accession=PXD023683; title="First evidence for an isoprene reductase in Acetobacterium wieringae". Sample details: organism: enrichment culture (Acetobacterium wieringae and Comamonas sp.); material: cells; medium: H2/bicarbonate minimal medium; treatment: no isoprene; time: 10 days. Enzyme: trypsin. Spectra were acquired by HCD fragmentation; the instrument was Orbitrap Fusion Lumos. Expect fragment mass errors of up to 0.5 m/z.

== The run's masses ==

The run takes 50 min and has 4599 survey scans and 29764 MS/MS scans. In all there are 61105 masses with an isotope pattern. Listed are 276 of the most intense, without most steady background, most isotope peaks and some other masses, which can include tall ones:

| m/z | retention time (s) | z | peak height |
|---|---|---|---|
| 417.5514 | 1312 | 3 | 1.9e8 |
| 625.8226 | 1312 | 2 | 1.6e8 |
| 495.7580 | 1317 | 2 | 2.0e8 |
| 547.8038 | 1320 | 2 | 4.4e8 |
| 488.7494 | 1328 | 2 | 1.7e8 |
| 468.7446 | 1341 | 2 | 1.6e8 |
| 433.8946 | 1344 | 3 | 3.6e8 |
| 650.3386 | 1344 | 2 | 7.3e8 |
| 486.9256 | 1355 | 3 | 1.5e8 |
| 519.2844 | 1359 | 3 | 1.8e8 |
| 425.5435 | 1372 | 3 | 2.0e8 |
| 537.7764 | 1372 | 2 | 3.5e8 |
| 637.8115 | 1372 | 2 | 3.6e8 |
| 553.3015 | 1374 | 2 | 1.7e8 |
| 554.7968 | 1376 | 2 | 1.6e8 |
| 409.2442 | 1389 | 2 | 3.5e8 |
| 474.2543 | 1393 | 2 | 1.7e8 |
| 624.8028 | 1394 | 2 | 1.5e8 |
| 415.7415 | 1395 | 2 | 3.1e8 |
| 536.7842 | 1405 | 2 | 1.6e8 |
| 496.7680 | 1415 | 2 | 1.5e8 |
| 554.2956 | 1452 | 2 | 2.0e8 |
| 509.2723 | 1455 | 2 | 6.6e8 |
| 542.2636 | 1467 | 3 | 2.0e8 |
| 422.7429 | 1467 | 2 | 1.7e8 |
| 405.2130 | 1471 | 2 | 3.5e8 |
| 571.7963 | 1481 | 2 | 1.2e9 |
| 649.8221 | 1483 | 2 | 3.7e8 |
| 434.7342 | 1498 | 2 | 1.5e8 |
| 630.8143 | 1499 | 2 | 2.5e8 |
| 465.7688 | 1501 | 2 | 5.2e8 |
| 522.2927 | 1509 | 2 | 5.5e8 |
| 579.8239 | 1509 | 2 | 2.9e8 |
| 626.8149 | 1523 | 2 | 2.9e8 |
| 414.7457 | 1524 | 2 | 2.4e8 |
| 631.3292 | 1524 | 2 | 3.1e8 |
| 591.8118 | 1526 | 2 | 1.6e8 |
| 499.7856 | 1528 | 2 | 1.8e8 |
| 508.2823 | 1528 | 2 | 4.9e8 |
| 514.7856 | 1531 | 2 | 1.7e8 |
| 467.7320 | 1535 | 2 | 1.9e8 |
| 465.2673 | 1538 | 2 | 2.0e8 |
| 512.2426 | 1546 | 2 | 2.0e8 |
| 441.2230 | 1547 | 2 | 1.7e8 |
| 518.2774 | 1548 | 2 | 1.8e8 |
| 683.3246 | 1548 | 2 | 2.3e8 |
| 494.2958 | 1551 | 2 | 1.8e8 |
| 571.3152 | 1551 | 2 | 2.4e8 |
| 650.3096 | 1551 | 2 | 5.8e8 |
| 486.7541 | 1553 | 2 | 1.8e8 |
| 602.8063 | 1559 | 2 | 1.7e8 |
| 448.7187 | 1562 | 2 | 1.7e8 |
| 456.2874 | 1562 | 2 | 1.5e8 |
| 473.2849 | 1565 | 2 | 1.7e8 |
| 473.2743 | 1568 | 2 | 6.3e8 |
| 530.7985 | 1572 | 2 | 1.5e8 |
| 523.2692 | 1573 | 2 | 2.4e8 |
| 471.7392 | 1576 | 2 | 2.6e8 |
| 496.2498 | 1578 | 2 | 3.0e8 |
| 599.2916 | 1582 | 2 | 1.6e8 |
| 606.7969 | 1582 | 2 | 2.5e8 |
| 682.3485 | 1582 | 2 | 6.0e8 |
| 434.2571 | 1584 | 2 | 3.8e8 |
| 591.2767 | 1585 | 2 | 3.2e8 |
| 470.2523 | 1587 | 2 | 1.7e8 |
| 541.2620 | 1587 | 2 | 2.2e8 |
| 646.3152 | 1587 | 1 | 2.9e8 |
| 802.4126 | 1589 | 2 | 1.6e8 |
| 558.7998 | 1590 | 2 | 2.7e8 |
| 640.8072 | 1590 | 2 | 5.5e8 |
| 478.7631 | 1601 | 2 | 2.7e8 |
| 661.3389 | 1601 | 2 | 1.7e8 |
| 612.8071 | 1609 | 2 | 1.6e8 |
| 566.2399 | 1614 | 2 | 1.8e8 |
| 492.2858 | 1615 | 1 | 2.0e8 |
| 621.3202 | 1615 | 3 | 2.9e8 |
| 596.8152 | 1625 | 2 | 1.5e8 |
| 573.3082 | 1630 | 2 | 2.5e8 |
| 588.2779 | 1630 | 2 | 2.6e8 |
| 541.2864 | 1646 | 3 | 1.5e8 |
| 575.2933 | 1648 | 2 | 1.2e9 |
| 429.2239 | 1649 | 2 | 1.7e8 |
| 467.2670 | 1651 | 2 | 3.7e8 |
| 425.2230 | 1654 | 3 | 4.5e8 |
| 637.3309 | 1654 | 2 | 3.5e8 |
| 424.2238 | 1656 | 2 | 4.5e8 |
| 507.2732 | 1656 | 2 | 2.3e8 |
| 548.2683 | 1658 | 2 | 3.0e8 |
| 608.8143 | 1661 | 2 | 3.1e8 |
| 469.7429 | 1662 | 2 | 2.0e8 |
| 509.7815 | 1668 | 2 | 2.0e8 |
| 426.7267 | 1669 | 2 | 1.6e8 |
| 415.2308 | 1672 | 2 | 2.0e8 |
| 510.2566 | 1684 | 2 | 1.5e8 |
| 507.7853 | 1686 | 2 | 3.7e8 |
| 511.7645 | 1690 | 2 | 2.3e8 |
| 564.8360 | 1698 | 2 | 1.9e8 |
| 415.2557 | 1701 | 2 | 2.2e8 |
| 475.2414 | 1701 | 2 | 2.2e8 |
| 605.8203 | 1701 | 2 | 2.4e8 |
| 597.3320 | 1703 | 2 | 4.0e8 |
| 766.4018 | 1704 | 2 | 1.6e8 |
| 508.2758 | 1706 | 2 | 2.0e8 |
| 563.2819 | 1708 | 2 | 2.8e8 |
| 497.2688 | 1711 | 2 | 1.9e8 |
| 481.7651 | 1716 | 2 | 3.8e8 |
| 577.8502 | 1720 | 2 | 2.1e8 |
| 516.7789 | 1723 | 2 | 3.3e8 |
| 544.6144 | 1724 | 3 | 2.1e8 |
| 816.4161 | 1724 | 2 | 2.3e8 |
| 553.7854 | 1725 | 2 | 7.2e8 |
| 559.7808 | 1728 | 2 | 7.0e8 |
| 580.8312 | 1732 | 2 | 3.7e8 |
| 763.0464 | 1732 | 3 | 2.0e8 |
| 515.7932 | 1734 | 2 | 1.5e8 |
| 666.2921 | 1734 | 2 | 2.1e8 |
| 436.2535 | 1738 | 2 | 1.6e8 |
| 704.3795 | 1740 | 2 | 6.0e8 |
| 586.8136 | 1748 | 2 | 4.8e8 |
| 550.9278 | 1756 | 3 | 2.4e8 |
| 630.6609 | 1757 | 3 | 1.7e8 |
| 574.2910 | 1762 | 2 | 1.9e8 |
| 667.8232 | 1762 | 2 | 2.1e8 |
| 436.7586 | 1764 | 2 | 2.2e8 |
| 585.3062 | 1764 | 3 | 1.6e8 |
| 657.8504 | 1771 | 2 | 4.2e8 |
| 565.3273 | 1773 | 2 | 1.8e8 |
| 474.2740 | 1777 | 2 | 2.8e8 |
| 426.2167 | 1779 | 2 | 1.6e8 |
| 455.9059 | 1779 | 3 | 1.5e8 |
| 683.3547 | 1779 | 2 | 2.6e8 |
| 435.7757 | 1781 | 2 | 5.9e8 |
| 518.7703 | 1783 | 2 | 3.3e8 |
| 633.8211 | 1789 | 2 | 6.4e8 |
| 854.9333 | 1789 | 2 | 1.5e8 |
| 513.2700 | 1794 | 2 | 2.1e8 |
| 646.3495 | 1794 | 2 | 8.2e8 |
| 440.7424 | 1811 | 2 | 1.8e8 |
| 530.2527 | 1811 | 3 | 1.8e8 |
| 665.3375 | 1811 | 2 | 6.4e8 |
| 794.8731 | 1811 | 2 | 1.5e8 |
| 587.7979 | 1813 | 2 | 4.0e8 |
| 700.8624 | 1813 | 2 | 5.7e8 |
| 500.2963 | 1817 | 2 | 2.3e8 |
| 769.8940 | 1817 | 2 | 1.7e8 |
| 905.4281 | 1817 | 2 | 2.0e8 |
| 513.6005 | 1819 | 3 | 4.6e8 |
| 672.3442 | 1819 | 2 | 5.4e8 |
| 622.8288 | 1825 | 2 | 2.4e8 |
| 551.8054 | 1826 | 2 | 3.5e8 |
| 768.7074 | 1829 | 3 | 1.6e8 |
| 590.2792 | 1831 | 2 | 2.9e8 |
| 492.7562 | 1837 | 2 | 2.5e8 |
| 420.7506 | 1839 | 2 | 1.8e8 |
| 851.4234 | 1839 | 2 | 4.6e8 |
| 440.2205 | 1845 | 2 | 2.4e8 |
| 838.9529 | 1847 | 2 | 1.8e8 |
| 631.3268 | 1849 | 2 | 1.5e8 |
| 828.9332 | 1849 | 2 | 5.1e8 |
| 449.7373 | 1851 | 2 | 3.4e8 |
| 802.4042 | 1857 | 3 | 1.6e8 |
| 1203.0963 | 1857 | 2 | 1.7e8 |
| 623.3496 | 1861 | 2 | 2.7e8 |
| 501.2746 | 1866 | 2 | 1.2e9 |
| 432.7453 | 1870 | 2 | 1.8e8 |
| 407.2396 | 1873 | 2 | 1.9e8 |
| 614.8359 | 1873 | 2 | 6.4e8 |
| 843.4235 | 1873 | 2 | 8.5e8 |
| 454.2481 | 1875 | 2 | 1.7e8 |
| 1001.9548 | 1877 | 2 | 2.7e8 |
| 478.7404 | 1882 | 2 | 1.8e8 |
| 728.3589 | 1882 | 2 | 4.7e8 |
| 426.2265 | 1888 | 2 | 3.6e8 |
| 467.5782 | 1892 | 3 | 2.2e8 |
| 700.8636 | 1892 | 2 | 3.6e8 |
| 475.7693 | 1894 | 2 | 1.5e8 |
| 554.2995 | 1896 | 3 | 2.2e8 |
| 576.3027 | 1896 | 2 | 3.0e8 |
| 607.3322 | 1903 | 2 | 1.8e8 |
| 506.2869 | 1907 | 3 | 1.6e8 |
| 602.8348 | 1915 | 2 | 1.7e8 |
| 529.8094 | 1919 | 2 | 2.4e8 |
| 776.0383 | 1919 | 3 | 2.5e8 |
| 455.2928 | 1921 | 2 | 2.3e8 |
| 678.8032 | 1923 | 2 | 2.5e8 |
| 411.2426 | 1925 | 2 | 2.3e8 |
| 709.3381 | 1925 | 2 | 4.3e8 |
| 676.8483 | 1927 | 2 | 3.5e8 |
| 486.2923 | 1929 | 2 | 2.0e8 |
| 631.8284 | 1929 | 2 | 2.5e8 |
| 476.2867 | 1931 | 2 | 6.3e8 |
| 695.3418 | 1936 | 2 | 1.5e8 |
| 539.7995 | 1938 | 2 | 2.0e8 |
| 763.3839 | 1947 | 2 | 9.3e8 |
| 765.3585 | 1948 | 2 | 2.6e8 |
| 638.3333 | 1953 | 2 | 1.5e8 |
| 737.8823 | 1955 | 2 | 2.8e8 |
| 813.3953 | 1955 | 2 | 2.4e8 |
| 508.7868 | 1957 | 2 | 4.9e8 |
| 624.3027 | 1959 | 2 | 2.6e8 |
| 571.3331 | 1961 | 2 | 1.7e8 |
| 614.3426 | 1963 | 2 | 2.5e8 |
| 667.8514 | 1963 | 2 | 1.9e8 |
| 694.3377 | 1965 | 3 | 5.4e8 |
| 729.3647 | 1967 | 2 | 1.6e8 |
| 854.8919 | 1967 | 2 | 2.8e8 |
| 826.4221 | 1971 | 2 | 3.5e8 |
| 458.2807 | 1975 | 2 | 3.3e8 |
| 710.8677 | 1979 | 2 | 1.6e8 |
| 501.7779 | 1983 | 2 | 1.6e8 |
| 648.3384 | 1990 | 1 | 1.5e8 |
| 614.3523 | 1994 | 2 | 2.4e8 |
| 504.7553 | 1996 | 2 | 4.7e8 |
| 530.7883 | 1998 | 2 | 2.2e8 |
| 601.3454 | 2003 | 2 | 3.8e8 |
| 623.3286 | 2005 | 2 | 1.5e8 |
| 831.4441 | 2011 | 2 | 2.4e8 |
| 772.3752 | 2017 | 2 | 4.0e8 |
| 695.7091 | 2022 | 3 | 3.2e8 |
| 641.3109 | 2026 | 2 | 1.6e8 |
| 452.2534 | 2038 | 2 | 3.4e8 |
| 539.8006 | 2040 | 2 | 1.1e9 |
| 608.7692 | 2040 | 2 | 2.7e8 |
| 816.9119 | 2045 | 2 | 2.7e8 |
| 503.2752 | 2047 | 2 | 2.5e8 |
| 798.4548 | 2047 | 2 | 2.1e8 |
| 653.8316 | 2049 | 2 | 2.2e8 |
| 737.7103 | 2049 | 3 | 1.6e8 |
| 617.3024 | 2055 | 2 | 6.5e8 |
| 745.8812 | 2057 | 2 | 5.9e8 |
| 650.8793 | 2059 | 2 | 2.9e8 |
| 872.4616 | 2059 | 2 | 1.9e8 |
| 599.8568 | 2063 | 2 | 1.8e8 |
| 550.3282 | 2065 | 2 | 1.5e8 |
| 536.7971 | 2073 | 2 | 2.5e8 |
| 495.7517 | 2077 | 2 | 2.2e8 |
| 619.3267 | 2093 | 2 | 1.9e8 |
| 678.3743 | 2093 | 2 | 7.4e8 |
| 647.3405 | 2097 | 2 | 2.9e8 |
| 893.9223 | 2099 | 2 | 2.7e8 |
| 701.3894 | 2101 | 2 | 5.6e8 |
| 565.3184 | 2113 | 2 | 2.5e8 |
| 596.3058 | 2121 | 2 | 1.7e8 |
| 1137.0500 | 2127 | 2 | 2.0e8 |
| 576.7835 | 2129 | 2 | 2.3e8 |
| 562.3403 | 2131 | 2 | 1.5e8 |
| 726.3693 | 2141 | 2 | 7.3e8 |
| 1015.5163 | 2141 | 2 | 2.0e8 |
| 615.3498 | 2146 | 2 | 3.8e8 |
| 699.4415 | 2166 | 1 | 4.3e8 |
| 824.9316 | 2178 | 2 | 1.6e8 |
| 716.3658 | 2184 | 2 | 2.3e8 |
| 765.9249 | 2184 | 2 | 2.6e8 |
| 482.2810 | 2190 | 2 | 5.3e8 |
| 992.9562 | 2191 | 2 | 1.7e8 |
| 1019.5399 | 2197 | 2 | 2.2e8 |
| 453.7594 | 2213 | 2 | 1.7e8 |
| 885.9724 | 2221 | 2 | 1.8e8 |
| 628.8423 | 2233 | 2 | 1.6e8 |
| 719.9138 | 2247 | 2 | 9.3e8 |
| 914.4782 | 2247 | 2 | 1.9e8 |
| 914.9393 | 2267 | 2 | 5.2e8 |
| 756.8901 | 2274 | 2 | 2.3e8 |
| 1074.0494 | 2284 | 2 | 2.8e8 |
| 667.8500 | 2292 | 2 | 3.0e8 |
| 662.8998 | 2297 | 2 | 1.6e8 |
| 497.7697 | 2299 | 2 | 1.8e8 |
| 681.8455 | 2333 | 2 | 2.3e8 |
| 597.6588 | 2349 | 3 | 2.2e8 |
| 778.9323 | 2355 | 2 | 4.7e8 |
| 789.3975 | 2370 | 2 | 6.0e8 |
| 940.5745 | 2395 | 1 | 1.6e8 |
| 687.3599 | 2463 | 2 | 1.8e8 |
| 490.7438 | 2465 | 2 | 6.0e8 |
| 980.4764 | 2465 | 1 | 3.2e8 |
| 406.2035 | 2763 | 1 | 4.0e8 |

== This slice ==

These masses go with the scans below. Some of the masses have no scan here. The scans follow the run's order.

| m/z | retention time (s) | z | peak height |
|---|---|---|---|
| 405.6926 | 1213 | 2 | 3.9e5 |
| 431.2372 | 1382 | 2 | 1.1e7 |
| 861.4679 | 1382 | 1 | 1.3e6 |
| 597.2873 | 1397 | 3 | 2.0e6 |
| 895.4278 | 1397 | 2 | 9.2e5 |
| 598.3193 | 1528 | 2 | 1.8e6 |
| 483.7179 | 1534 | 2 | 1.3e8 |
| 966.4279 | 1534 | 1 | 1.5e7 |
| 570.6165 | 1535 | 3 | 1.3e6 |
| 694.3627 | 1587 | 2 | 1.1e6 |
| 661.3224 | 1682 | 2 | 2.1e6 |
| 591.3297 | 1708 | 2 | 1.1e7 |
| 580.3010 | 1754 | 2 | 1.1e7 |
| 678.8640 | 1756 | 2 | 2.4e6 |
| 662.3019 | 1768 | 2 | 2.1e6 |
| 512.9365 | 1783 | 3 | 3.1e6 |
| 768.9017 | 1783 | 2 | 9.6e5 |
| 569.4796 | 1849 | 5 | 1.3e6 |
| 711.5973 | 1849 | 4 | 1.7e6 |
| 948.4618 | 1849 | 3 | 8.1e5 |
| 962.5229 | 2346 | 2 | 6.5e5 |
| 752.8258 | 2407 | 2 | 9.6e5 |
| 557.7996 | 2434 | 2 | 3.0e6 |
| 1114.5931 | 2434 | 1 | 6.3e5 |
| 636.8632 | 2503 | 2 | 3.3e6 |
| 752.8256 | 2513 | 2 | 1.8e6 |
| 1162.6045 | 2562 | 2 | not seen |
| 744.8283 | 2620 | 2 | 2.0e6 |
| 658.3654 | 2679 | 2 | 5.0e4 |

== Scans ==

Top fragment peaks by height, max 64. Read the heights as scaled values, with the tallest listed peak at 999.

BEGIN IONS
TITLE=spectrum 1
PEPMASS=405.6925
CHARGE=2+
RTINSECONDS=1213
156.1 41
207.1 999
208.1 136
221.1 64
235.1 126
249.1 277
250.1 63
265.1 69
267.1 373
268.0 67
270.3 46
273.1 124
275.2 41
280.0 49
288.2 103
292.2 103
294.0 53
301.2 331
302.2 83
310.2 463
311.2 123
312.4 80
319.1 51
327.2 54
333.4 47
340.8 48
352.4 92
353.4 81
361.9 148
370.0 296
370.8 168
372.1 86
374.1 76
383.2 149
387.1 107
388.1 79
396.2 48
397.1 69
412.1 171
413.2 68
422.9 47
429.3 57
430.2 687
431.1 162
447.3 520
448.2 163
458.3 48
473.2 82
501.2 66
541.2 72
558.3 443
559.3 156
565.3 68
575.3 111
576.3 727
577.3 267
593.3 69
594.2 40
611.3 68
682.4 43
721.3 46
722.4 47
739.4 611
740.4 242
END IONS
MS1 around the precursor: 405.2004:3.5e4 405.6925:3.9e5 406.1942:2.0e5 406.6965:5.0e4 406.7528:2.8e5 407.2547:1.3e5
Assignment: unknown

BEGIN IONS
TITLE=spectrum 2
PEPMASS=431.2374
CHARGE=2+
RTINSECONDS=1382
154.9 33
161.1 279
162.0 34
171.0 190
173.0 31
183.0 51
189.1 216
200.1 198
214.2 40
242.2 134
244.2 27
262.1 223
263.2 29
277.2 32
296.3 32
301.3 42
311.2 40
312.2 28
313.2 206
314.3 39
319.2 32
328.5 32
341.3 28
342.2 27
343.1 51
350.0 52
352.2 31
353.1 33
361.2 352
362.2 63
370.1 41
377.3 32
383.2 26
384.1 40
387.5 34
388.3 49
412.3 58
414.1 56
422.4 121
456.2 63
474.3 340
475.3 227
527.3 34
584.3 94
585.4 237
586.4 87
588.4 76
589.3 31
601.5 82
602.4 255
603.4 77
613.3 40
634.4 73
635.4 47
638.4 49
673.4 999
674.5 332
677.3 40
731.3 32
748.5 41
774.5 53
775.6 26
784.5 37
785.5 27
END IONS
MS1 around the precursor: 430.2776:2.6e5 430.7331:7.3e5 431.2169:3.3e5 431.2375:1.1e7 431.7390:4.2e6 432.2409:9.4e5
Assignment: STAQIVDK - 0.99
Identified fragments:
mz,ion
161.1,a2
171.0,b2-H2O
189.1,b2
242.2,b3-H2O
244.2,y2-H2O
262.1,y2
361.2,y3
362.2,y3 13C
422.4,precursor-H2O^2+
456.2,y4-H2O
474.3,y4
584.3,y5-H2O
585.4,y5-NH3
586.4,y5-NH3 13C
602.4,y5
603.4,y5 13C
673.4,y6
674.5,y6 13C
774.5,y7
775.6,y7 13C

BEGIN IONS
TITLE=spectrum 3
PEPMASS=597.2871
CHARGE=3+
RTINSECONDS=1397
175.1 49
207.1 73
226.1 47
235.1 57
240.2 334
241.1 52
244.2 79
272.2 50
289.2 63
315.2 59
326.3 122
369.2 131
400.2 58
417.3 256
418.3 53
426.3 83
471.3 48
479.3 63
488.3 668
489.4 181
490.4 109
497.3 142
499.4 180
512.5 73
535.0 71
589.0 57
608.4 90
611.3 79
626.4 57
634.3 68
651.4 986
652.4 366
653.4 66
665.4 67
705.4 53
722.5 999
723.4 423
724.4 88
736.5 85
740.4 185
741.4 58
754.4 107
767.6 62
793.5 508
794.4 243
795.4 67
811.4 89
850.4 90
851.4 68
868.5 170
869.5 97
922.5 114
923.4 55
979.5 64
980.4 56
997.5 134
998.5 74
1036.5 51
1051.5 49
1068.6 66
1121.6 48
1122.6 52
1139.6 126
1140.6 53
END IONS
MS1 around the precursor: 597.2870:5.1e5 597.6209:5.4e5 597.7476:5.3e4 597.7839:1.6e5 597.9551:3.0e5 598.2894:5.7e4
Assignment: EKPAAEGANEAAYAQNR - 0.99
Identified fragments:
mz,ion
175.1,y1
240.2,b2-H2O
272.2,y2-NH3
289.2,y2
326.3,y5^2+
400.2,y3-NH3
417.3,y3
418.3,y3 13C
426.3,b4
471.3,y4-NH3
479.3,b5-H2O
488.3,y4
489.4,y4 13C
497.3,b5
499.4,b10^2+
535.0,b11^2+
608.4,b6-H2O
626.4,b6
634.3,y5-NH3
651.4,y5
652.4,y5 13C
665.4,b7-H2O
705.4,y6-NH3
722.5,y6
723.4,y6 13C
736.5,b8-H2O
754.4,b8
793.5,y7
794.4,y7 13C
850.4,b9-H2O
868.5,b9
869.5,b9 13C
922.5,y8
923.4,y8 13C
979.5,b10-H2O
997.5,b10
998.5,b10 13C
1036.5,y9
1051.5,b11-NH3
1068.6,b11
1121.6,b12-H2O
1122.6,b12-NH3
1139.6,b12
1140.6,b12 13C

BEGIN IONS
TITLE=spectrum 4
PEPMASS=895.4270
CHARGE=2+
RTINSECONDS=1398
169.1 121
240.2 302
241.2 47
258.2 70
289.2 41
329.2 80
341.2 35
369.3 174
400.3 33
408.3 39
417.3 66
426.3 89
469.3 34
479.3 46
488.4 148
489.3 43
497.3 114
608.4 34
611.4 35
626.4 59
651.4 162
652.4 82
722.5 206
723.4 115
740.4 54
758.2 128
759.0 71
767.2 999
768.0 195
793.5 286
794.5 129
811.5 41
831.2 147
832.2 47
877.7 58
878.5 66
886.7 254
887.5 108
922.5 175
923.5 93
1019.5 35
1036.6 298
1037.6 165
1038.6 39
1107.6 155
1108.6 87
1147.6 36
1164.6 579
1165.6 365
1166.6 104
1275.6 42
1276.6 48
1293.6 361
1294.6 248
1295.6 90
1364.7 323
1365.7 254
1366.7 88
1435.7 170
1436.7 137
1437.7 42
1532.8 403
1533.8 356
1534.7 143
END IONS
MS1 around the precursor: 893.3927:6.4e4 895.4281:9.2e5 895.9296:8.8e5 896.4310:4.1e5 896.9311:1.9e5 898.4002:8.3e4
The same neutral mass as scan 3, at another charge and at about the same time. Recurring here: scan 3's y2, y3, y4, y5, y6, y7, y8 and y9.
Assignment: EKPAAEGANEAAYAQNR - 0.99
Identified fragments:
mz,ion
240.2,b2-H2O
258.2,b2
289.2,y2
400.3,y3-NH3
408.3,b4-H2O
417.3,y3
426.3,b4
469.3,a5
479.3,b5-H2O
488.4,y4
489.3,y4 13C
497.3,b5
608.4,b6-H2O
626.4,b6
651.4,y5
652.4,y5 13C
722.5,y6
723.4,y6 13C
767.2,y15^2+
793.5,y7
794.5,y7 13C
831.2,y16^2+
886.7,precursor-H2O^2+
922.5,y8
923.5,y8 13C
1019.5,y9-NH3
1036.6,y9
1037.6,y9 13C
1107.6,y10
1108.6,y10 13C
1147.6,y11-NH3
1164.6,y11
1165.6,y11 13C
1275.6,y12-H2O
1276.6,y12-NH3
1293.6,y12
1294.6,y12 13C
1364.7,y13
1365.7,y13 13C
1435.7,y14
1436.7,y14 13C
1532.8,y15
1533.8,y15 13C

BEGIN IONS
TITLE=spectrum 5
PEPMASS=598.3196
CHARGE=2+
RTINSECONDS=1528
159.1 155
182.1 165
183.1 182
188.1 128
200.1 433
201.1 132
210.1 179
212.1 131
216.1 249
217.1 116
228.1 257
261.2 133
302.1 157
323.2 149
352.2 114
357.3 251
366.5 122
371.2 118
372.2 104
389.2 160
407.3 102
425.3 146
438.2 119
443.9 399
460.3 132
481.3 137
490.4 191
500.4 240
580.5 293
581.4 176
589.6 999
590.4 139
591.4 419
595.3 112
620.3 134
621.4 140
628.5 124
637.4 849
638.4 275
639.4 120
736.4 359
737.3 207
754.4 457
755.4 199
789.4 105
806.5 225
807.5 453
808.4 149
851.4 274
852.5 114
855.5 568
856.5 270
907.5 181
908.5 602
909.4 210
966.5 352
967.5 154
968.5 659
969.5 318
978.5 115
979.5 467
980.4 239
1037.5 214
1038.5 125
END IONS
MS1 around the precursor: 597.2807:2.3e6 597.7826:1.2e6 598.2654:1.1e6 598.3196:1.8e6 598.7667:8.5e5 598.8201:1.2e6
Assignment: QVITYTTQNK - 0.99
Identified fragments:
mz,ion
200.1,a2
210.1,b2-H2O
228.1,b2
261.2,y2
323.2,b3-H2O
371.2,y3-H2O
389.2,y3
425.3,b4-NH3
490.4,y4
589.6,precursor-H2O^2+
591.4,y5
754.4,y6
755.4,y6 13C
789.4,b7-H2O
807.5,b7
808.4,b7 13C
855.5,y7
856.5,y7 13C
907.5,a8
968.5,y8
969.5,y8 13C

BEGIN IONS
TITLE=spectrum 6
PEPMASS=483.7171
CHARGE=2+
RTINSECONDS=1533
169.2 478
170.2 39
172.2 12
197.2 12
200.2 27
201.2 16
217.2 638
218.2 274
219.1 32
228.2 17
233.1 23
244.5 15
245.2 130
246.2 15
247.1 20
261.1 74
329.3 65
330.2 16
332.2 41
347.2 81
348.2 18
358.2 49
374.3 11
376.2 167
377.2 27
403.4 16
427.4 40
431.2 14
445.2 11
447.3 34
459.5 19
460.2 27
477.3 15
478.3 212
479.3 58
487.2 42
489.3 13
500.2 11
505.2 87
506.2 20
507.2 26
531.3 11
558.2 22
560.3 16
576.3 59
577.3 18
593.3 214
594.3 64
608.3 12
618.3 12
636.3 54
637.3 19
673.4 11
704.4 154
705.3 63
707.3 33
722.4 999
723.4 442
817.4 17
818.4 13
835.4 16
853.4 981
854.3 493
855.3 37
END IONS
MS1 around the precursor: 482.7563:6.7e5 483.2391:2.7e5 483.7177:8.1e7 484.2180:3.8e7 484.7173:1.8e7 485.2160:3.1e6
Assignment: IMEDMEAK - 0.99
Identified fragments:
mz,ion
200.2,y2-H2O
217.2,a2
218.2,y2
245.2,b2
329.3,y3-H2O
347.2,y3
427.4,y7^2+
460.2,y4-H2O
478.3,y4
479.3,y4 13C
576.3,y5-NH3
577.3,y5-NH3 13C
593.3,y5
594.3,y5 13C
704.4,y6-H2O
722.4,y6
723.4,y6 13C
853.4,y7
854.3,y7 13C

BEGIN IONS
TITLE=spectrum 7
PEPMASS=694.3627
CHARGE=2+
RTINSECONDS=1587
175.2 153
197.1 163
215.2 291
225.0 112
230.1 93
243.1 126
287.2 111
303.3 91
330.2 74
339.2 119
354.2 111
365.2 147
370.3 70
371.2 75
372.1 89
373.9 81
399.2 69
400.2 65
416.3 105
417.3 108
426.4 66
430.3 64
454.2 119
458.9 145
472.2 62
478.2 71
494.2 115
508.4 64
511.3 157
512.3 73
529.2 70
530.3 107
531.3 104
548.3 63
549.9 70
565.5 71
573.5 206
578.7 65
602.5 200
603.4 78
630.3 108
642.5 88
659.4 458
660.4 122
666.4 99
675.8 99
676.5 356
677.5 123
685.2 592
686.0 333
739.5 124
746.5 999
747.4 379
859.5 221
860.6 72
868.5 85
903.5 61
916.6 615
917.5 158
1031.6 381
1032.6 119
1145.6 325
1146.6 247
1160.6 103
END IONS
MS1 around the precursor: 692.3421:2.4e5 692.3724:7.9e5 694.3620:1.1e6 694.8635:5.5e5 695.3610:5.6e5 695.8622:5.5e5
Assignment: ELNDGLSGGEIKR - 0.99
Identified fragments:
mz,ion
175.2,y1
215.2,a2
243.1,b2
303.3,y2
330.2,y6^2+
339.2,b3-H2O
373.9,y7^2+
399.2,y3-NH3
416.3,y3
430.3,y8^2+
454.2,b4-H2O
458.9,y9^2+
472.2,b4
511.3,b5-H2O
529.2,b5
573.5,y11^2+
602.5,y5
603.4,y5 13C
642.5,b6 or y6-NH3
659.4,y6
660.4,y6 13C
685.2,precursor-H2O^2+
746.5,y7
747.4,y7 13C
859.5,y8
860.6,y8 13C
916.6,y9
917.5,y9 13C
1031.6,y10
1032.6,y10 13C
1145.6,y11
1146.6,y11 13C

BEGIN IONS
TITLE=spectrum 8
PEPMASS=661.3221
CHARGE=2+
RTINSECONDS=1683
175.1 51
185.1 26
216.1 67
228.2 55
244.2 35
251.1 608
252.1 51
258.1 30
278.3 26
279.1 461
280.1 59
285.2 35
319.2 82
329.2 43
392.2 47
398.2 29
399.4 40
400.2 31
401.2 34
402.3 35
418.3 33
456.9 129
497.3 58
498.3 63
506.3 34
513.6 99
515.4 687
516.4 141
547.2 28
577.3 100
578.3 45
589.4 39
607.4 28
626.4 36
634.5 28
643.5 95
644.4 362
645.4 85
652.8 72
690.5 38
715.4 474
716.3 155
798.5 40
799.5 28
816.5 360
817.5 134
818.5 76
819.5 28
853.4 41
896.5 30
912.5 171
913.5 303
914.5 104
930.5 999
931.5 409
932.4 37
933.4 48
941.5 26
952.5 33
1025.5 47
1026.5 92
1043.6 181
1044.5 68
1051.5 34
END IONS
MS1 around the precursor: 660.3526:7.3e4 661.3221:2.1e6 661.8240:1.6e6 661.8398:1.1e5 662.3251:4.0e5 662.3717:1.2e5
Assignment: DYINTAEPVGSR - 0.99
Identified fragments:
mz,ion
175.1,y1
244.2,y2-H2O
251.1,a2
279.1,b2
319.2,y3
392.2,b3
401.2,y4-NH3
418.3,y4
456.9,y9-H2O^2+
497.3,y5-H2O
498.3,y5-NH3
506.3,b4
513.6,y10-H2O^2+
515.4,y5
516.4,y5 13C
589.4,b5-H2O
607.4,b5
626.4,y6-H2O
644.4,y6
645.4,y6 13C
715.4,y7
716.3,y7 13C
798.5,y8-H2O
816.5,y8
817.5,y8 13C
912.5,y9-H2O
913.5,y9-NH3
914.5,y9-NH3 13C
930.5,y9
931.5,y9 13C
1025.5,y10-H2O
1026.5,y10-NH3
1043.6,y10
1044.5,y10 13C

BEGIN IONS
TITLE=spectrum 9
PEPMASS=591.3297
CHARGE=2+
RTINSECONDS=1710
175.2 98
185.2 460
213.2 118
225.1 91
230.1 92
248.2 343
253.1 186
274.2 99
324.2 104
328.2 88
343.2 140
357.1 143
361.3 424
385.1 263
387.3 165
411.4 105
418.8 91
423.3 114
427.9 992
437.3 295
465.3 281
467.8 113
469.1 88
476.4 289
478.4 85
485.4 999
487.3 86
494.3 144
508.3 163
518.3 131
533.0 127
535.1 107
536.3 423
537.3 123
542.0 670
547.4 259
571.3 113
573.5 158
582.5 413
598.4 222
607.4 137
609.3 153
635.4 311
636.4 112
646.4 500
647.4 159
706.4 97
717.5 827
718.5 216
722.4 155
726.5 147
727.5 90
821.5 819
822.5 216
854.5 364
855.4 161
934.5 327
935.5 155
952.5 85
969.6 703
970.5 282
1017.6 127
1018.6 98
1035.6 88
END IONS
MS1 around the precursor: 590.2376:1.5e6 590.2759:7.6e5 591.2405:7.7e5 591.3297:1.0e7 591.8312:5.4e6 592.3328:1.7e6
Assignment: VLDHAVADLTK - 0.99
Identified fragments:
mz,ion
185.2,a2
213.2,b2
248.2,y2
274.2,y5^2+
328.2,b3
361.3,y3
427.9,y8^2+
437.3,a4
465.3,b4
476.4,y4 or y9-H2O^2+
485.4,y9^2+
508.3,a5
518.3,b5-H2O
536.3,b5
537.3,b5 13C
542.0,y10^2+
547.4,y5
582.5,precursor-H2O^2+
607.4,a6
635.4,b6
636.4,b6 13C
646.4,y6
647.4,y6 13C
706.4,b7
717.5,y7
718.5,y7 13C
821.5,b8
822.5,b8 13C
854.5,y8
855.4,y8 13C
934.5,b9
935.5,b9 13C
952.5,y9-NH3
969.6,y9
970.5,y9 13C
1017.6,b10-H2O
1018.6,b10-H2O 13C
1035.6,b10

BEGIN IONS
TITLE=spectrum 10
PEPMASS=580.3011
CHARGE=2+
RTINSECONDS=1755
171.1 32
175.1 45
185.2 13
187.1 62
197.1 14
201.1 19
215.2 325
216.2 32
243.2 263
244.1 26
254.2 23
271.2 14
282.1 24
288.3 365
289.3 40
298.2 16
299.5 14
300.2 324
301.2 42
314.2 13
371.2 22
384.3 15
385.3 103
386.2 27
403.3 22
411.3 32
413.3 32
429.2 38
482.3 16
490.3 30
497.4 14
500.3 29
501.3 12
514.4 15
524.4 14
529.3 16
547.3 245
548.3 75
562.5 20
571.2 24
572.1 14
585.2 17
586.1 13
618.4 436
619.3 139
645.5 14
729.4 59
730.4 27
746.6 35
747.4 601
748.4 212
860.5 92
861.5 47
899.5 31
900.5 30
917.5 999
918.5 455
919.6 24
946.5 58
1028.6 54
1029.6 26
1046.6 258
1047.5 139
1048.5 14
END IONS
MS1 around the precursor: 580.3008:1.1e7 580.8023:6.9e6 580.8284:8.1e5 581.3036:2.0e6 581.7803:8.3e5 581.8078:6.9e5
Assignment: IEGLEAGSDIR - 0.99
Identified fragments:
mz,ion
175.1,y1
215.2,a2
243.2,b2
282.1,b3-H2O
288.3,y2
300.2,b3
385.3,a4 or y3-H2O
403.3,y3
413.3,b4
490.3,y4
524.4,b5-H2O
547.3,y5
548.3,y5 13C
618.4,y6
619.3,y6 13C
747.4,y7
748.4,y7 13C
860.5,y8
861.5,y8 13C
899.5,y9-H2O
917.5,y9
918.5,y9 13C
1028.6,y10-H2O
1046.6,y10
1047.5,y10 13C

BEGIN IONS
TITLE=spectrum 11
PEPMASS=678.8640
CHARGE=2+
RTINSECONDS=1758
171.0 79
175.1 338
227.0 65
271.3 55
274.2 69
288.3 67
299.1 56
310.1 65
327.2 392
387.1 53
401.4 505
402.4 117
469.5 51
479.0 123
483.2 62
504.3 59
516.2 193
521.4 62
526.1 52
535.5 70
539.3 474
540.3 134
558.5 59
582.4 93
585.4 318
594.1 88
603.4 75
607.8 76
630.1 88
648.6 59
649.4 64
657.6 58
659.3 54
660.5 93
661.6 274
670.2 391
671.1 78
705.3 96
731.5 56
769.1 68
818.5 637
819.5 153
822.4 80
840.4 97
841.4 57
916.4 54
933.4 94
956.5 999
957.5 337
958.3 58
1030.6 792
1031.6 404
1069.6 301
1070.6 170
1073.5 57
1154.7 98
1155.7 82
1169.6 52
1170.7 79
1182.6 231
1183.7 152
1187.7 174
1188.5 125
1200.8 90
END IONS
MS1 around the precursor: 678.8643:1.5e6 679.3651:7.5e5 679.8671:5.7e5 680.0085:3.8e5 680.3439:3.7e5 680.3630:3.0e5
Assignment: GIRPDSQSDIIR - 0.99
Identified fragments:
mz,ion
171.0,b2
175.1,y1
271.3,y2-NH3
288.3,y2
299.1,a3
310.1,b3-NH3
327.2,b3
401.4,y3
402.4,y3 13C
479.0,b9^2+
516.2,y4 or y9^2+
521.4,b5-H2O
539.3,b5
540.3,b5 13C
594.1,y10^2+
603.4,y5
670.2,precursor-H2O^2+
731.5,y6
818.5,y7
819.5,y7 13C
841.4,b8
916.4,y8-NH3
933.4,y8
956.5,b9
957.5,b9 13C
1030.6,y9
1031.6,y9 13C
1069.6,b10
1070.6,b10 13C
1169.6,y10-NH3
1182.6,b11
1183.7,b11 13C

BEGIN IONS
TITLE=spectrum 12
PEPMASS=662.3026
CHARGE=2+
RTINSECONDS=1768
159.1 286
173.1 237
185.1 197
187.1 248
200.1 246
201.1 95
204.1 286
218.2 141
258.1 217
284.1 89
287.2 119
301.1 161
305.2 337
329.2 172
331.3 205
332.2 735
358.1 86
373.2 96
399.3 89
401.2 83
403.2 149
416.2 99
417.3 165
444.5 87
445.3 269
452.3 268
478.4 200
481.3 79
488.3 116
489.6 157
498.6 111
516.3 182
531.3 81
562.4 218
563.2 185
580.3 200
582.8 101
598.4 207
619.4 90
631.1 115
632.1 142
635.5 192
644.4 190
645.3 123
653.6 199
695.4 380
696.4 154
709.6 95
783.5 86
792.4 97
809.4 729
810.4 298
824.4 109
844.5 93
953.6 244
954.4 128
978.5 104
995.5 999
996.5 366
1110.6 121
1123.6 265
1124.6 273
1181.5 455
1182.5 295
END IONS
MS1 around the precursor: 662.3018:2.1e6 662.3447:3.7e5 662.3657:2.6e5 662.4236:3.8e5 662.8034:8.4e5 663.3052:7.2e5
Assignment: AAGEWNDQFTGK - 0.99
Identified fragments:
mz,ion
159.1,imm. W
187.1,y2-NH3
200.1,b3
204.1,y2
287.2,y3-H2O
301.1,a4
305.2,y3
329.2,b4
452.3,y4
580.3,y5
653.6,precursor-H2O^2+
695.4,y6
696.4,y6 13C
792.4,y7-NH3
809.4,y7
810.4,y7 13C
978.5,y8-NH3
995.5,y8
996.5,y8 13C
1124.6,y9
1181.5,y10
1182.5,y10 13C

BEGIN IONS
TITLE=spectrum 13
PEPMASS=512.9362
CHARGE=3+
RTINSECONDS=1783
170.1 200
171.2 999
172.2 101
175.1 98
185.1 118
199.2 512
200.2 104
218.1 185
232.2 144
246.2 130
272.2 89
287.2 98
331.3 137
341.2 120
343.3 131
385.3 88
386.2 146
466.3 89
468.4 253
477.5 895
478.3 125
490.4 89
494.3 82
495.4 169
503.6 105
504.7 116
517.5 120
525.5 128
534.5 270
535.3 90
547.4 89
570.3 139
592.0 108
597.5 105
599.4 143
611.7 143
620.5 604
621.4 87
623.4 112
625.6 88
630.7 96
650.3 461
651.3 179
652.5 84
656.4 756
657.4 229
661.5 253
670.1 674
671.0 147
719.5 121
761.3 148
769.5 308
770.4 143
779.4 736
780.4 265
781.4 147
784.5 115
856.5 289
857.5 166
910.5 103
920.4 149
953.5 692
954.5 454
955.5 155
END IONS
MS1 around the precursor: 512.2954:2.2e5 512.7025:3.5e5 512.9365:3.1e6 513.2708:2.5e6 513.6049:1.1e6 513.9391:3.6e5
Assignment: VVVGDNPSLGMHVGR - 0.99
Identified fragments:
mz,ion
171.2,a2
175.1,y1
199.2,b2
232.2,y2
331.3,y3
341.2,b7^2+
468.4,y4
477.5,y9^2+
534.5,y10^2+
592.0,y11^2+
599.4,y5
620.5,y12^2+
656.4,y6
657.4,y6 13C
670.1,y13^2+
719.5,y14^2+
769.5,y7
770.4,y7 13C
856.5,y8
857.5,y8 13C
953.5,y9
954.5,y9 13C

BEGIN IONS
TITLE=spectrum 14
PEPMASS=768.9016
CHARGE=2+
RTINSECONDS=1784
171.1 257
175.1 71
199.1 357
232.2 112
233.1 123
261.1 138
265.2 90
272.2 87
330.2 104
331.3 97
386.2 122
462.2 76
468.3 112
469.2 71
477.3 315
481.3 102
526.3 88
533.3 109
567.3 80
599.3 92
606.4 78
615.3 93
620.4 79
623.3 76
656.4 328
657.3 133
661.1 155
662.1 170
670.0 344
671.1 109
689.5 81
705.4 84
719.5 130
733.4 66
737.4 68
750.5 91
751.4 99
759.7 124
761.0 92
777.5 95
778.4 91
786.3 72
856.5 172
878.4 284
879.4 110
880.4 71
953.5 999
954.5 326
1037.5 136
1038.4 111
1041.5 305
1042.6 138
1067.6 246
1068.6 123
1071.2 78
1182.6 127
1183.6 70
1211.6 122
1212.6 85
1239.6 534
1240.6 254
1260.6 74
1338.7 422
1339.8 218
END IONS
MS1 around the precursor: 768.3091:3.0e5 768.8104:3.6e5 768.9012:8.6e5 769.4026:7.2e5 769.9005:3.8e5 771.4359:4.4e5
Same neutral mass as scan 13, at another charge and at about the same time. Recurring here: scan 13's y5, y6, y8, y9, y9^2+, y12^2+, y13^2+ and y14^2+.
Assignment: VVVGDNPSLGMHVGR - 0.99
Identified fragments:
mz,ion
171.1,a2
175.1,y1
199.1,b2
232.2,y2
331.3,y3
468.3,y4
477.3,y9^2+
567.3,b6-NH3
599.3,y5
620.4,y12^2+
656.4,y6
657.3,y6 13C
670.0,y13^2+
719.5,y14^2+
750.5,b8-H2O
751.4,b8-NH3
856.5,y8
953.5,y9
954.5,y9 13C
1041.5,a11
1067.6,y10
1068.6,y10 13C
1182.6,y11
1183.6,y11 13C
1239.6,y12
1240.6,y12 13C
1338.7,y13
1339.8,y13 13C

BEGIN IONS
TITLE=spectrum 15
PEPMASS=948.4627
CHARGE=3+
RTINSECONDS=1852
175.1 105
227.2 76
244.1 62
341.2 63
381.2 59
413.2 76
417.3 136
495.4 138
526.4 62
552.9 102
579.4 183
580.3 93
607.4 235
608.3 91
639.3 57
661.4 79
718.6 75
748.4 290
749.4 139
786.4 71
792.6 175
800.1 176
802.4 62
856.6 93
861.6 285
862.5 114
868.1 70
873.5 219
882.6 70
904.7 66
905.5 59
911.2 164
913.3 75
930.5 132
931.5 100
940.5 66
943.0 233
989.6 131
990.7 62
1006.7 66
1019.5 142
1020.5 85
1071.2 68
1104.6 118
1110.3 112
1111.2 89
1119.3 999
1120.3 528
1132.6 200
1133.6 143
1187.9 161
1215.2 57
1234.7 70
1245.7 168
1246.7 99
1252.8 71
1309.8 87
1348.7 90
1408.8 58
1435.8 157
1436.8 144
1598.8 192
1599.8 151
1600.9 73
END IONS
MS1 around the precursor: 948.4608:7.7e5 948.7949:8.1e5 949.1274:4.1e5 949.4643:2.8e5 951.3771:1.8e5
Assignment: LLNEHPEADLIYSDEDKLSEDNKR - 0.99
Identified fragments:
mz,ion
175.1,y1
227.2,b2
341.2,b3
417.3,y3
495.4,y8^2+
552.9,y9^2+
579.4,a5
607.4,b5
608.3,b5 13C
661.4,y5
718.6,y12^2+
748.4,y6
749.4,y6 13C
800.1,y13^2+
856.6,y14^2+
861.6,y7
862.5,y7 13C
873.5,y22^3+
911.2,y23^3+
913.3,y15^2+
989.6,y8
990.7,y8 13C
1019.5,b9
1020.5,b9 13C
1104.6,y9
1110.3,y19-H2O^2+
1119.3,y19^2+
1132.6,b10
1133.6,b10 13C
1187.9,y20^2+
1245.7,b11
1246.7,b11 13C
1348.7,y11
1408.8,b12
1435.8,y12
1436.8,y12 13C
1598.8,y13
1599.8,y13 13C

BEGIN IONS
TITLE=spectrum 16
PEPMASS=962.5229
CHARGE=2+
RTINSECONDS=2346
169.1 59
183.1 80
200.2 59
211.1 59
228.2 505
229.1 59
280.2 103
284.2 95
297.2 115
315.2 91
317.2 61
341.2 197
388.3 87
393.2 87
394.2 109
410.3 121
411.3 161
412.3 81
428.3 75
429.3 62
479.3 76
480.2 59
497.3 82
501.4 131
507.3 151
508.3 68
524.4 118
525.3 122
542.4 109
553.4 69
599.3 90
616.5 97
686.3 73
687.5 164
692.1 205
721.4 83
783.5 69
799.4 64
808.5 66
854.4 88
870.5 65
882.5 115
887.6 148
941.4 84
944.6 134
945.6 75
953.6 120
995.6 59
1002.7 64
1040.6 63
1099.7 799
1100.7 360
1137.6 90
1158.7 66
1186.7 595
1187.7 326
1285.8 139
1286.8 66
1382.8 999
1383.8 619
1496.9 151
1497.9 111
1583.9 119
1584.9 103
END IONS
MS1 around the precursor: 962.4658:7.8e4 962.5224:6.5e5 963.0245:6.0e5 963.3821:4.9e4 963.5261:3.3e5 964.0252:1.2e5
Assignment: LNLSNPVSPDSIADLAAVK - 0.99
Identified fragments:
mz,ion
200.2,a2
211.1,b2-NH3
228.2,b2
317.2,y3
341.2,b3
388.3,y4
410.3,b4-H2O
411.3,b4-NH3
428.3,b4
501.4,y5
524.4,b5-H2O
525.3,b5-NH3
542.4,b5
599.3,y6-NH3
616.5,y6
687.5,y7
692.1,y14^2+
721.4,b7-NH3
808.5,b8-NH3
870.5,y9-NH3
887.6,y9
953.6,precursor-H2O^2+
1002.7,y10
1099.7,y11
1100.7,y11 13C
1186.7,y12
1187.7,y12 13C
1285.8,y13
1286.8,y13 13C
1382.8,y14
1383.8,y14 13C
1496.9,y15
1497.9,y15 13C
1583.9,y16
1584.9,y16 13C

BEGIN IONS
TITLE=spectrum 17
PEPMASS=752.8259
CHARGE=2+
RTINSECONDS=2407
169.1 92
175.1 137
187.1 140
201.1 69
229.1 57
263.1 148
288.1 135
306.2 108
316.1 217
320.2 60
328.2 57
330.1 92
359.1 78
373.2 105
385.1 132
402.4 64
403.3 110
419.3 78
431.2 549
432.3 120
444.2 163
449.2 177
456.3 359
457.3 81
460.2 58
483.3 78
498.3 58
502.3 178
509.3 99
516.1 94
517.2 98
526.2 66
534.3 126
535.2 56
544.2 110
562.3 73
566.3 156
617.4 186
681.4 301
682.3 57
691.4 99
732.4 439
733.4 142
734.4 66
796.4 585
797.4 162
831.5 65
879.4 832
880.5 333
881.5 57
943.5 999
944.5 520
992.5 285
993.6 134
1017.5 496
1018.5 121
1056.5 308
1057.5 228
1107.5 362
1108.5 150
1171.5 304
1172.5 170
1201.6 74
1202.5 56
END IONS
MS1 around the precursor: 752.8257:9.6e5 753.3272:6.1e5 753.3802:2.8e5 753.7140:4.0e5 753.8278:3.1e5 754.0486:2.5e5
Assignment: EGFDLFDDM(ox)IMR - 0.98
Identified fragments:
mz,ion
169.1,b2-H2O
175.1,y1
187.1,b2
288.1,y2-H2O
306.2,y2 or a3
316.1,b3-H2O
419.3,y3
431.2,b4-H2O
432.3,b4-H2O 13C
449.2,b4
534.3,a5
544.2,b5-H2O
562.3,b5
566.3,y4
681.4,y5
682.3,y5 13C
691.4,b6-H2O
796.4,y6
797.4,y6 13C
943.5,y7
944.5,y7 13C
1056.5,y8
1057.5,y8 13C
1171.5,y9
1172.5,y9 13C

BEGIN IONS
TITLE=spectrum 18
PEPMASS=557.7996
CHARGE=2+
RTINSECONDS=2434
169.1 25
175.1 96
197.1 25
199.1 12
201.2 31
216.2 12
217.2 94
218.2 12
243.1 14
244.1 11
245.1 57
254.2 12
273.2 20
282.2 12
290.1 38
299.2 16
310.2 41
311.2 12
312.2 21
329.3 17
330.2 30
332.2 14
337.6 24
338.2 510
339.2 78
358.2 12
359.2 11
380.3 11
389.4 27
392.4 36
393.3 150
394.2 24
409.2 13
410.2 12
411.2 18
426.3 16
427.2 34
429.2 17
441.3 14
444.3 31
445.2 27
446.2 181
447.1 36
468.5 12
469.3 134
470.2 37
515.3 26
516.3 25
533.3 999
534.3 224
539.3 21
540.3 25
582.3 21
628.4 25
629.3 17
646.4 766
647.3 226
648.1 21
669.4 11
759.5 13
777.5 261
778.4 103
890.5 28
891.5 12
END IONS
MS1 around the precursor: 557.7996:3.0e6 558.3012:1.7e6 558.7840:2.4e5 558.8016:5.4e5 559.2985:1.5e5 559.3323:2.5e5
Assignment: (pyro)-QILMISGVDR - 0.99
Identified fragments:
mz,ion
175.1,y1
197.1,a2
273.2,y2-NH3
290.1,y2
310.2,a3
338.2,b3
446.2,y4
447.1,y4 13C
469.3,b4
470.2,b4 13C
515.3,y5-H2O
533.3,y5
534.3,y5 13C
582.3,b5
628.4,y6-H2O
646.4,y6
647.3,y6 13C
777.5,y7
778.4,y7 13C
890.5,y8
891.5,y8 13C

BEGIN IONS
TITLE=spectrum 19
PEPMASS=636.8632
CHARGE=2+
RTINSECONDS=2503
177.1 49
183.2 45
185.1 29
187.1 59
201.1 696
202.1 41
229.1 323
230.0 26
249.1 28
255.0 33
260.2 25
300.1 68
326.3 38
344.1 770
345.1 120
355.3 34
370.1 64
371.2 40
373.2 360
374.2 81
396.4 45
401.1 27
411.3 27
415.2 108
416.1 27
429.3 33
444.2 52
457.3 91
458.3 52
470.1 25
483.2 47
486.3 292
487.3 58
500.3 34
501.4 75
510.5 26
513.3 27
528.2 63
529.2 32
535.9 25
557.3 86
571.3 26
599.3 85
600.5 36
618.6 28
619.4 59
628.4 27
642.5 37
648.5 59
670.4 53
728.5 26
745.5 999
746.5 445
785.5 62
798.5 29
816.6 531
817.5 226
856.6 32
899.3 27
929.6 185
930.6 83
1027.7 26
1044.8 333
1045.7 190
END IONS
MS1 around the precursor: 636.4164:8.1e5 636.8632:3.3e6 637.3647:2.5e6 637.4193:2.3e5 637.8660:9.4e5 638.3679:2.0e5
Assignment: DLDLAPFQIIK - 0.99
Identified fragments:
mz,ion
201.1,a2
229.1,b2
260.2,y2
326.3,b3-H2O
344.1,b3
355.3,y3-H2O
373.2,y3 or y6^2+
429.3,a4
457.3,b4
500.3,a5
501.4,y4
528.2,b5
648.5,y5
728.5,y6-NH3
745.5,y6
746.5,y6 13C
798.5,y7-H2O
816.6,y7
817.5,y7 13C
929.6,y8
930.6,y8 13C
1027.7,y9-NH3
1044.8,y9
1045.7,y9 13C

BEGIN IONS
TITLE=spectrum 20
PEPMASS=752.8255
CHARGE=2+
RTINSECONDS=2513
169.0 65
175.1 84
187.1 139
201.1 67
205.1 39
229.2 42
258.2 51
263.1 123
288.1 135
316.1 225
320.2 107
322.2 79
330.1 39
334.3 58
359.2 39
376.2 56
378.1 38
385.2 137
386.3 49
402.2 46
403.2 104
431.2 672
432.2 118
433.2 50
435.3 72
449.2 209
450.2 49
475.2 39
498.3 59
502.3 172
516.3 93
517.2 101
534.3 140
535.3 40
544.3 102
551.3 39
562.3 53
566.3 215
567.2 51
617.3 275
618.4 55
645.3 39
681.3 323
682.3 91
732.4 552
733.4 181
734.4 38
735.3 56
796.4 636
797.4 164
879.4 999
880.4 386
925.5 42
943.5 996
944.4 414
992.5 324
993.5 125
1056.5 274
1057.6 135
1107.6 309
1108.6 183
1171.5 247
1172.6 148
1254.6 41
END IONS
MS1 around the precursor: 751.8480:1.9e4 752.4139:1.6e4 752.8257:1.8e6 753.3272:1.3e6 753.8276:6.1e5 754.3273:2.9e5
The same precursor as scan 17, but 2 min later. A modification may sit on another residue here, which would move the fragments between the two sites. Shared peaks include that scan's b5, y1, y4, y5, y6, y7, y8 and y9.
Assignment: EGFDLFDDMIM(ox)R - 0.95
Identified fragments:
mz,ion
169.0,b2-H2O
175.1,y1
187.1,b2
316.1,b3-H2O
322.2,y2
334.3,b3
431.2,b4-H2O
432.2,b4-H2O 13C
435.3,y3
449.2,b4
450.2,b4 13C
534.3,a5
544.3,b5-H2O
562.3,b5
566.3,y4
567.2,y4 13C
681.3,y5
682.3,y5 13C
796.4,y6
797.4,y6 13C
925.5,y7-H2O
943.5,y7
944.4,y7 13C
1056.5,y8
1057.6,y8 13C
1171.5,y9
1172.6,y9 13C

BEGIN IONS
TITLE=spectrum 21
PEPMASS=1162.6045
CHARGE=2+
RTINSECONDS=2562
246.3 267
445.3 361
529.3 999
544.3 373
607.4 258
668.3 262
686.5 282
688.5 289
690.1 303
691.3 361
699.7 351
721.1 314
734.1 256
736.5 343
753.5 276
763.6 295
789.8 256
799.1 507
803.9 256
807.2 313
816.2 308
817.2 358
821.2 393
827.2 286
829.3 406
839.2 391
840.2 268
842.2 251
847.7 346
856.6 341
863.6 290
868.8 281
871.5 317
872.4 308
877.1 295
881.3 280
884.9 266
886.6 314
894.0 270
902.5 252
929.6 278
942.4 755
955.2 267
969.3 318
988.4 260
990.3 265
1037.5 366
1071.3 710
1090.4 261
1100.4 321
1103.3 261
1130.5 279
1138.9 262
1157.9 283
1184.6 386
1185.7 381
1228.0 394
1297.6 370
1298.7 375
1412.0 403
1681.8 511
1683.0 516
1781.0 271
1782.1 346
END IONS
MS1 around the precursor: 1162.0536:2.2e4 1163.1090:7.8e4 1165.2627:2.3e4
Assignment: SEDLVVGDVILLEAGDAVPADAR - 0.99
Identified fragments:
mz,ion
246.3,y2
445.3,b4
529.3,y5
544.3,b5
699.7,y7
803.9,y16-H2O^2+
871.5,y9
942.4,y10
1071.3,y11
1184.6,y12
1297.6,y13
1298.7,y13 13C
1681.8,y17
1683.0,y17 13C
1781.0,y18
1782.1,y18 13C

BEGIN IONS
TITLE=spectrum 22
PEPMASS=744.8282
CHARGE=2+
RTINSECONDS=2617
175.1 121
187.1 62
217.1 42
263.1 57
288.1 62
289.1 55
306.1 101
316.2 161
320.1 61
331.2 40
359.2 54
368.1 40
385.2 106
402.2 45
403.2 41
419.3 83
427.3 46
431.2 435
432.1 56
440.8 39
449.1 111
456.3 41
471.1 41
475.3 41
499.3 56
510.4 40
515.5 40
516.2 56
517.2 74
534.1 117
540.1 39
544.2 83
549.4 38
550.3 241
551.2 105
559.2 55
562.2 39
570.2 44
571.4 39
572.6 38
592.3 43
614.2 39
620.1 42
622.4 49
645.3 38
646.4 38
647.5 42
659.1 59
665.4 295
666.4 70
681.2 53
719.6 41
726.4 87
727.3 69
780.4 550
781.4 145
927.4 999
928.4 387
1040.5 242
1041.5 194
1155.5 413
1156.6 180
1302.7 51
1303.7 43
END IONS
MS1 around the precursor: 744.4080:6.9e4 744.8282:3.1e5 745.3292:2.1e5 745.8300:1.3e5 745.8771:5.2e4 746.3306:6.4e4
Relative to scan 20, this peptide measures about 15.99 Da lighter. Recurring here: scan 20's b2, b4, b5 and y1. Shifted by that mass: that scan's y3 to 419.3, y4 to 550.3, y5 to 665.4, y6 to 780.4, y7 to 927.4.
Assignment: EGFDLFDDMIMR - 0.99
Identified fragments:
mz,ion
175.1,y1
187.1,b2
288.1,y2-H2O
306.1,y2 or a3
316.2,b3-H2O
402.2,y3-NH3
419.3,y3
431.2,b4-H2O
432.1,b4-H2O 13C
449.1,b4
534.1,a5
544.2,b5-H2O
550.3,y4
551.2,y4 13C
562.2,b5
665.4,y5
666.4,y5 13C
780.4,y6
781.4,y6 13C
927.4,y7
928.4,y7 13C
1040.5,y8
1041.5,y8 13C
1155.5,y9
1156.6,y9 13C
1302.7,y10
1303.7,y10 13C

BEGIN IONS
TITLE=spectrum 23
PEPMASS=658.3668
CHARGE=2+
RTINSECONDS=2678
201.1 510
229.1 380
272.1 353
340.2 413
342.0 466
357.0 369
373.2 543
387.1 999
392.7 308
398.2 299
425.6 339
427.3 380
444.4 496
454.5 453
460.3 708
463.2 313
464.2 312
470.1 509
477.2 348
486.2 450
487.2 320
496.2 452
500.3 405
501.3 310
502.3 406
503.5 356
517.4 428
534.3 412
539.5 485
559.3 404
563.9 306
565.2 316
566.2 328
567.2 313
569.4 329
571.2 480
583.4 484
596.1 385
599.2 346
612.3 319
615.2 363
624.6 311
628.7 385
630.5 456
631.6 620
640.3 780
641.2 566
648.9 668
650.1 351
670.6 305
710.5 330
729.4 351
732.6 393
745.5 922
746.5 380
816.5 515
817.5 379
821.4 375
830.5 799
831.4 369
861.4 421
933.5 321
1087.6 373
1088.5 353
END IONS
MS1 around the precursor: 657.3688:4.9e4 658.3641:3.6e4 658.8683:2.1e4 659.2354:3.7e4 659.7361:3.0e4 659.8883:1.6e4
Compared with scan 19, this peptide measures about 43.01 Da heavier. The peaks in common include that scan's y6 and y7. Shifted by that mass: scan 19's b2 to 272.1, b3 to 387.1, b4 to 500.3, b5 to 571.2.
Assignment: (carb)-DLDLAPFQIIK - 0.75
Identified fragments:
mz,ion
272.1,b2
373.2,y3
387.1,b3
500.3,b4
571.2,b5
745.5,y6
746.5,y6 13C
816.5,y7

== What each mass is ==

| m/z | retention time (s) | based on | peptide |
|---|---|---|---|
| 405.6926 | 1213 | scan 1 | unknown |
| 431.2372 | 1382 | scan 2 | STAQIVDK |
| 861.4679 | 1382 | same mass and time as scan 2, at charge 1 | STAQIVDK |
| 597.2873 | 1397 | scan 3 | EKPAAEGANEAAYAQNR |
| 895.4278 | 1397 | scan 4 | EKPAAEGANEAAYAQNR |
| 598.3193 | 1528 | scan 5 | QVITYTTQNK |
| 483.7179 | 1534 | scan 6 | IMEDMEAK |
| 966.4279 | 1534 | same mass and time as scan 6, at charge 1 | IMEDMEAK |
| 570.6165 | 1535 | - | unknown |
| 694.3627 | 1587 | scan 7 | ELNDGLSGGEIKR |
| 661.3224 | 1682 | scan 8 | DYINTAEPVGSR |
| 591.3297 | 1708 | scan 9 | VLDHAVADLTK |
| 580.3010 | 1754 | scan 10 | IEGLEAGSDIR |
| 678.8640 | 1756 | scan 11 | GIRPDSQSDIIR |
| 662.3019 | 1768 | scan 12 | AAGEWNDQFTGK |
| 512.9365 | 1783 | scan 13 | VVVGDNPSLGMHVGR |
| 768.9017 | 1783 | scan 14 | VVVGDNPSLGMHVGR |
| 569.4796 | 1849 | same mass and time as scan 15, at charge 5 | LLNEHPEADLIYSDEDKLSEDNKR |
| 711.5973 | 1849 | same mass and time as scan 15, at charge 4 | LLNEHPEADLIYSDEDKLSEDNKR |
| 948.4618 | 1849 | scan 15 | LLNEHPEADLIYSDEDKLSEDNKR |
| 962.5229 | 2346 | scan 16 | LNLSNPVSPDSIADLAAVK |
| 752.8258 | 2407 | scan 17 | EGFDLFDDM(ox)IMR |
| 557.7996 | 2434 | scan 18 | (pyro)-QILMISGVDR |
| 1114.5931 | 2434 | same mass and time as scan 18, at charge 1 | (pyro)-QILMISGVDR |
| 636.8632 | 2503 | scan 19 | DLDLAPFQIIK |
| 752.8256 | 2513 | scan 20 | EGFDLFDDMIM(ox)R |
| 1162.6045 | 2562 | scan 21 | SEDLVVGDVILLEAGDAVPADAR |
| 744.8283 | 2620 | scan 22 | EGFDLFDDMIMR |
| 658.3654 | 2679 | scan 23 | (carb)-DLDLAPFQIIK (uncertain) |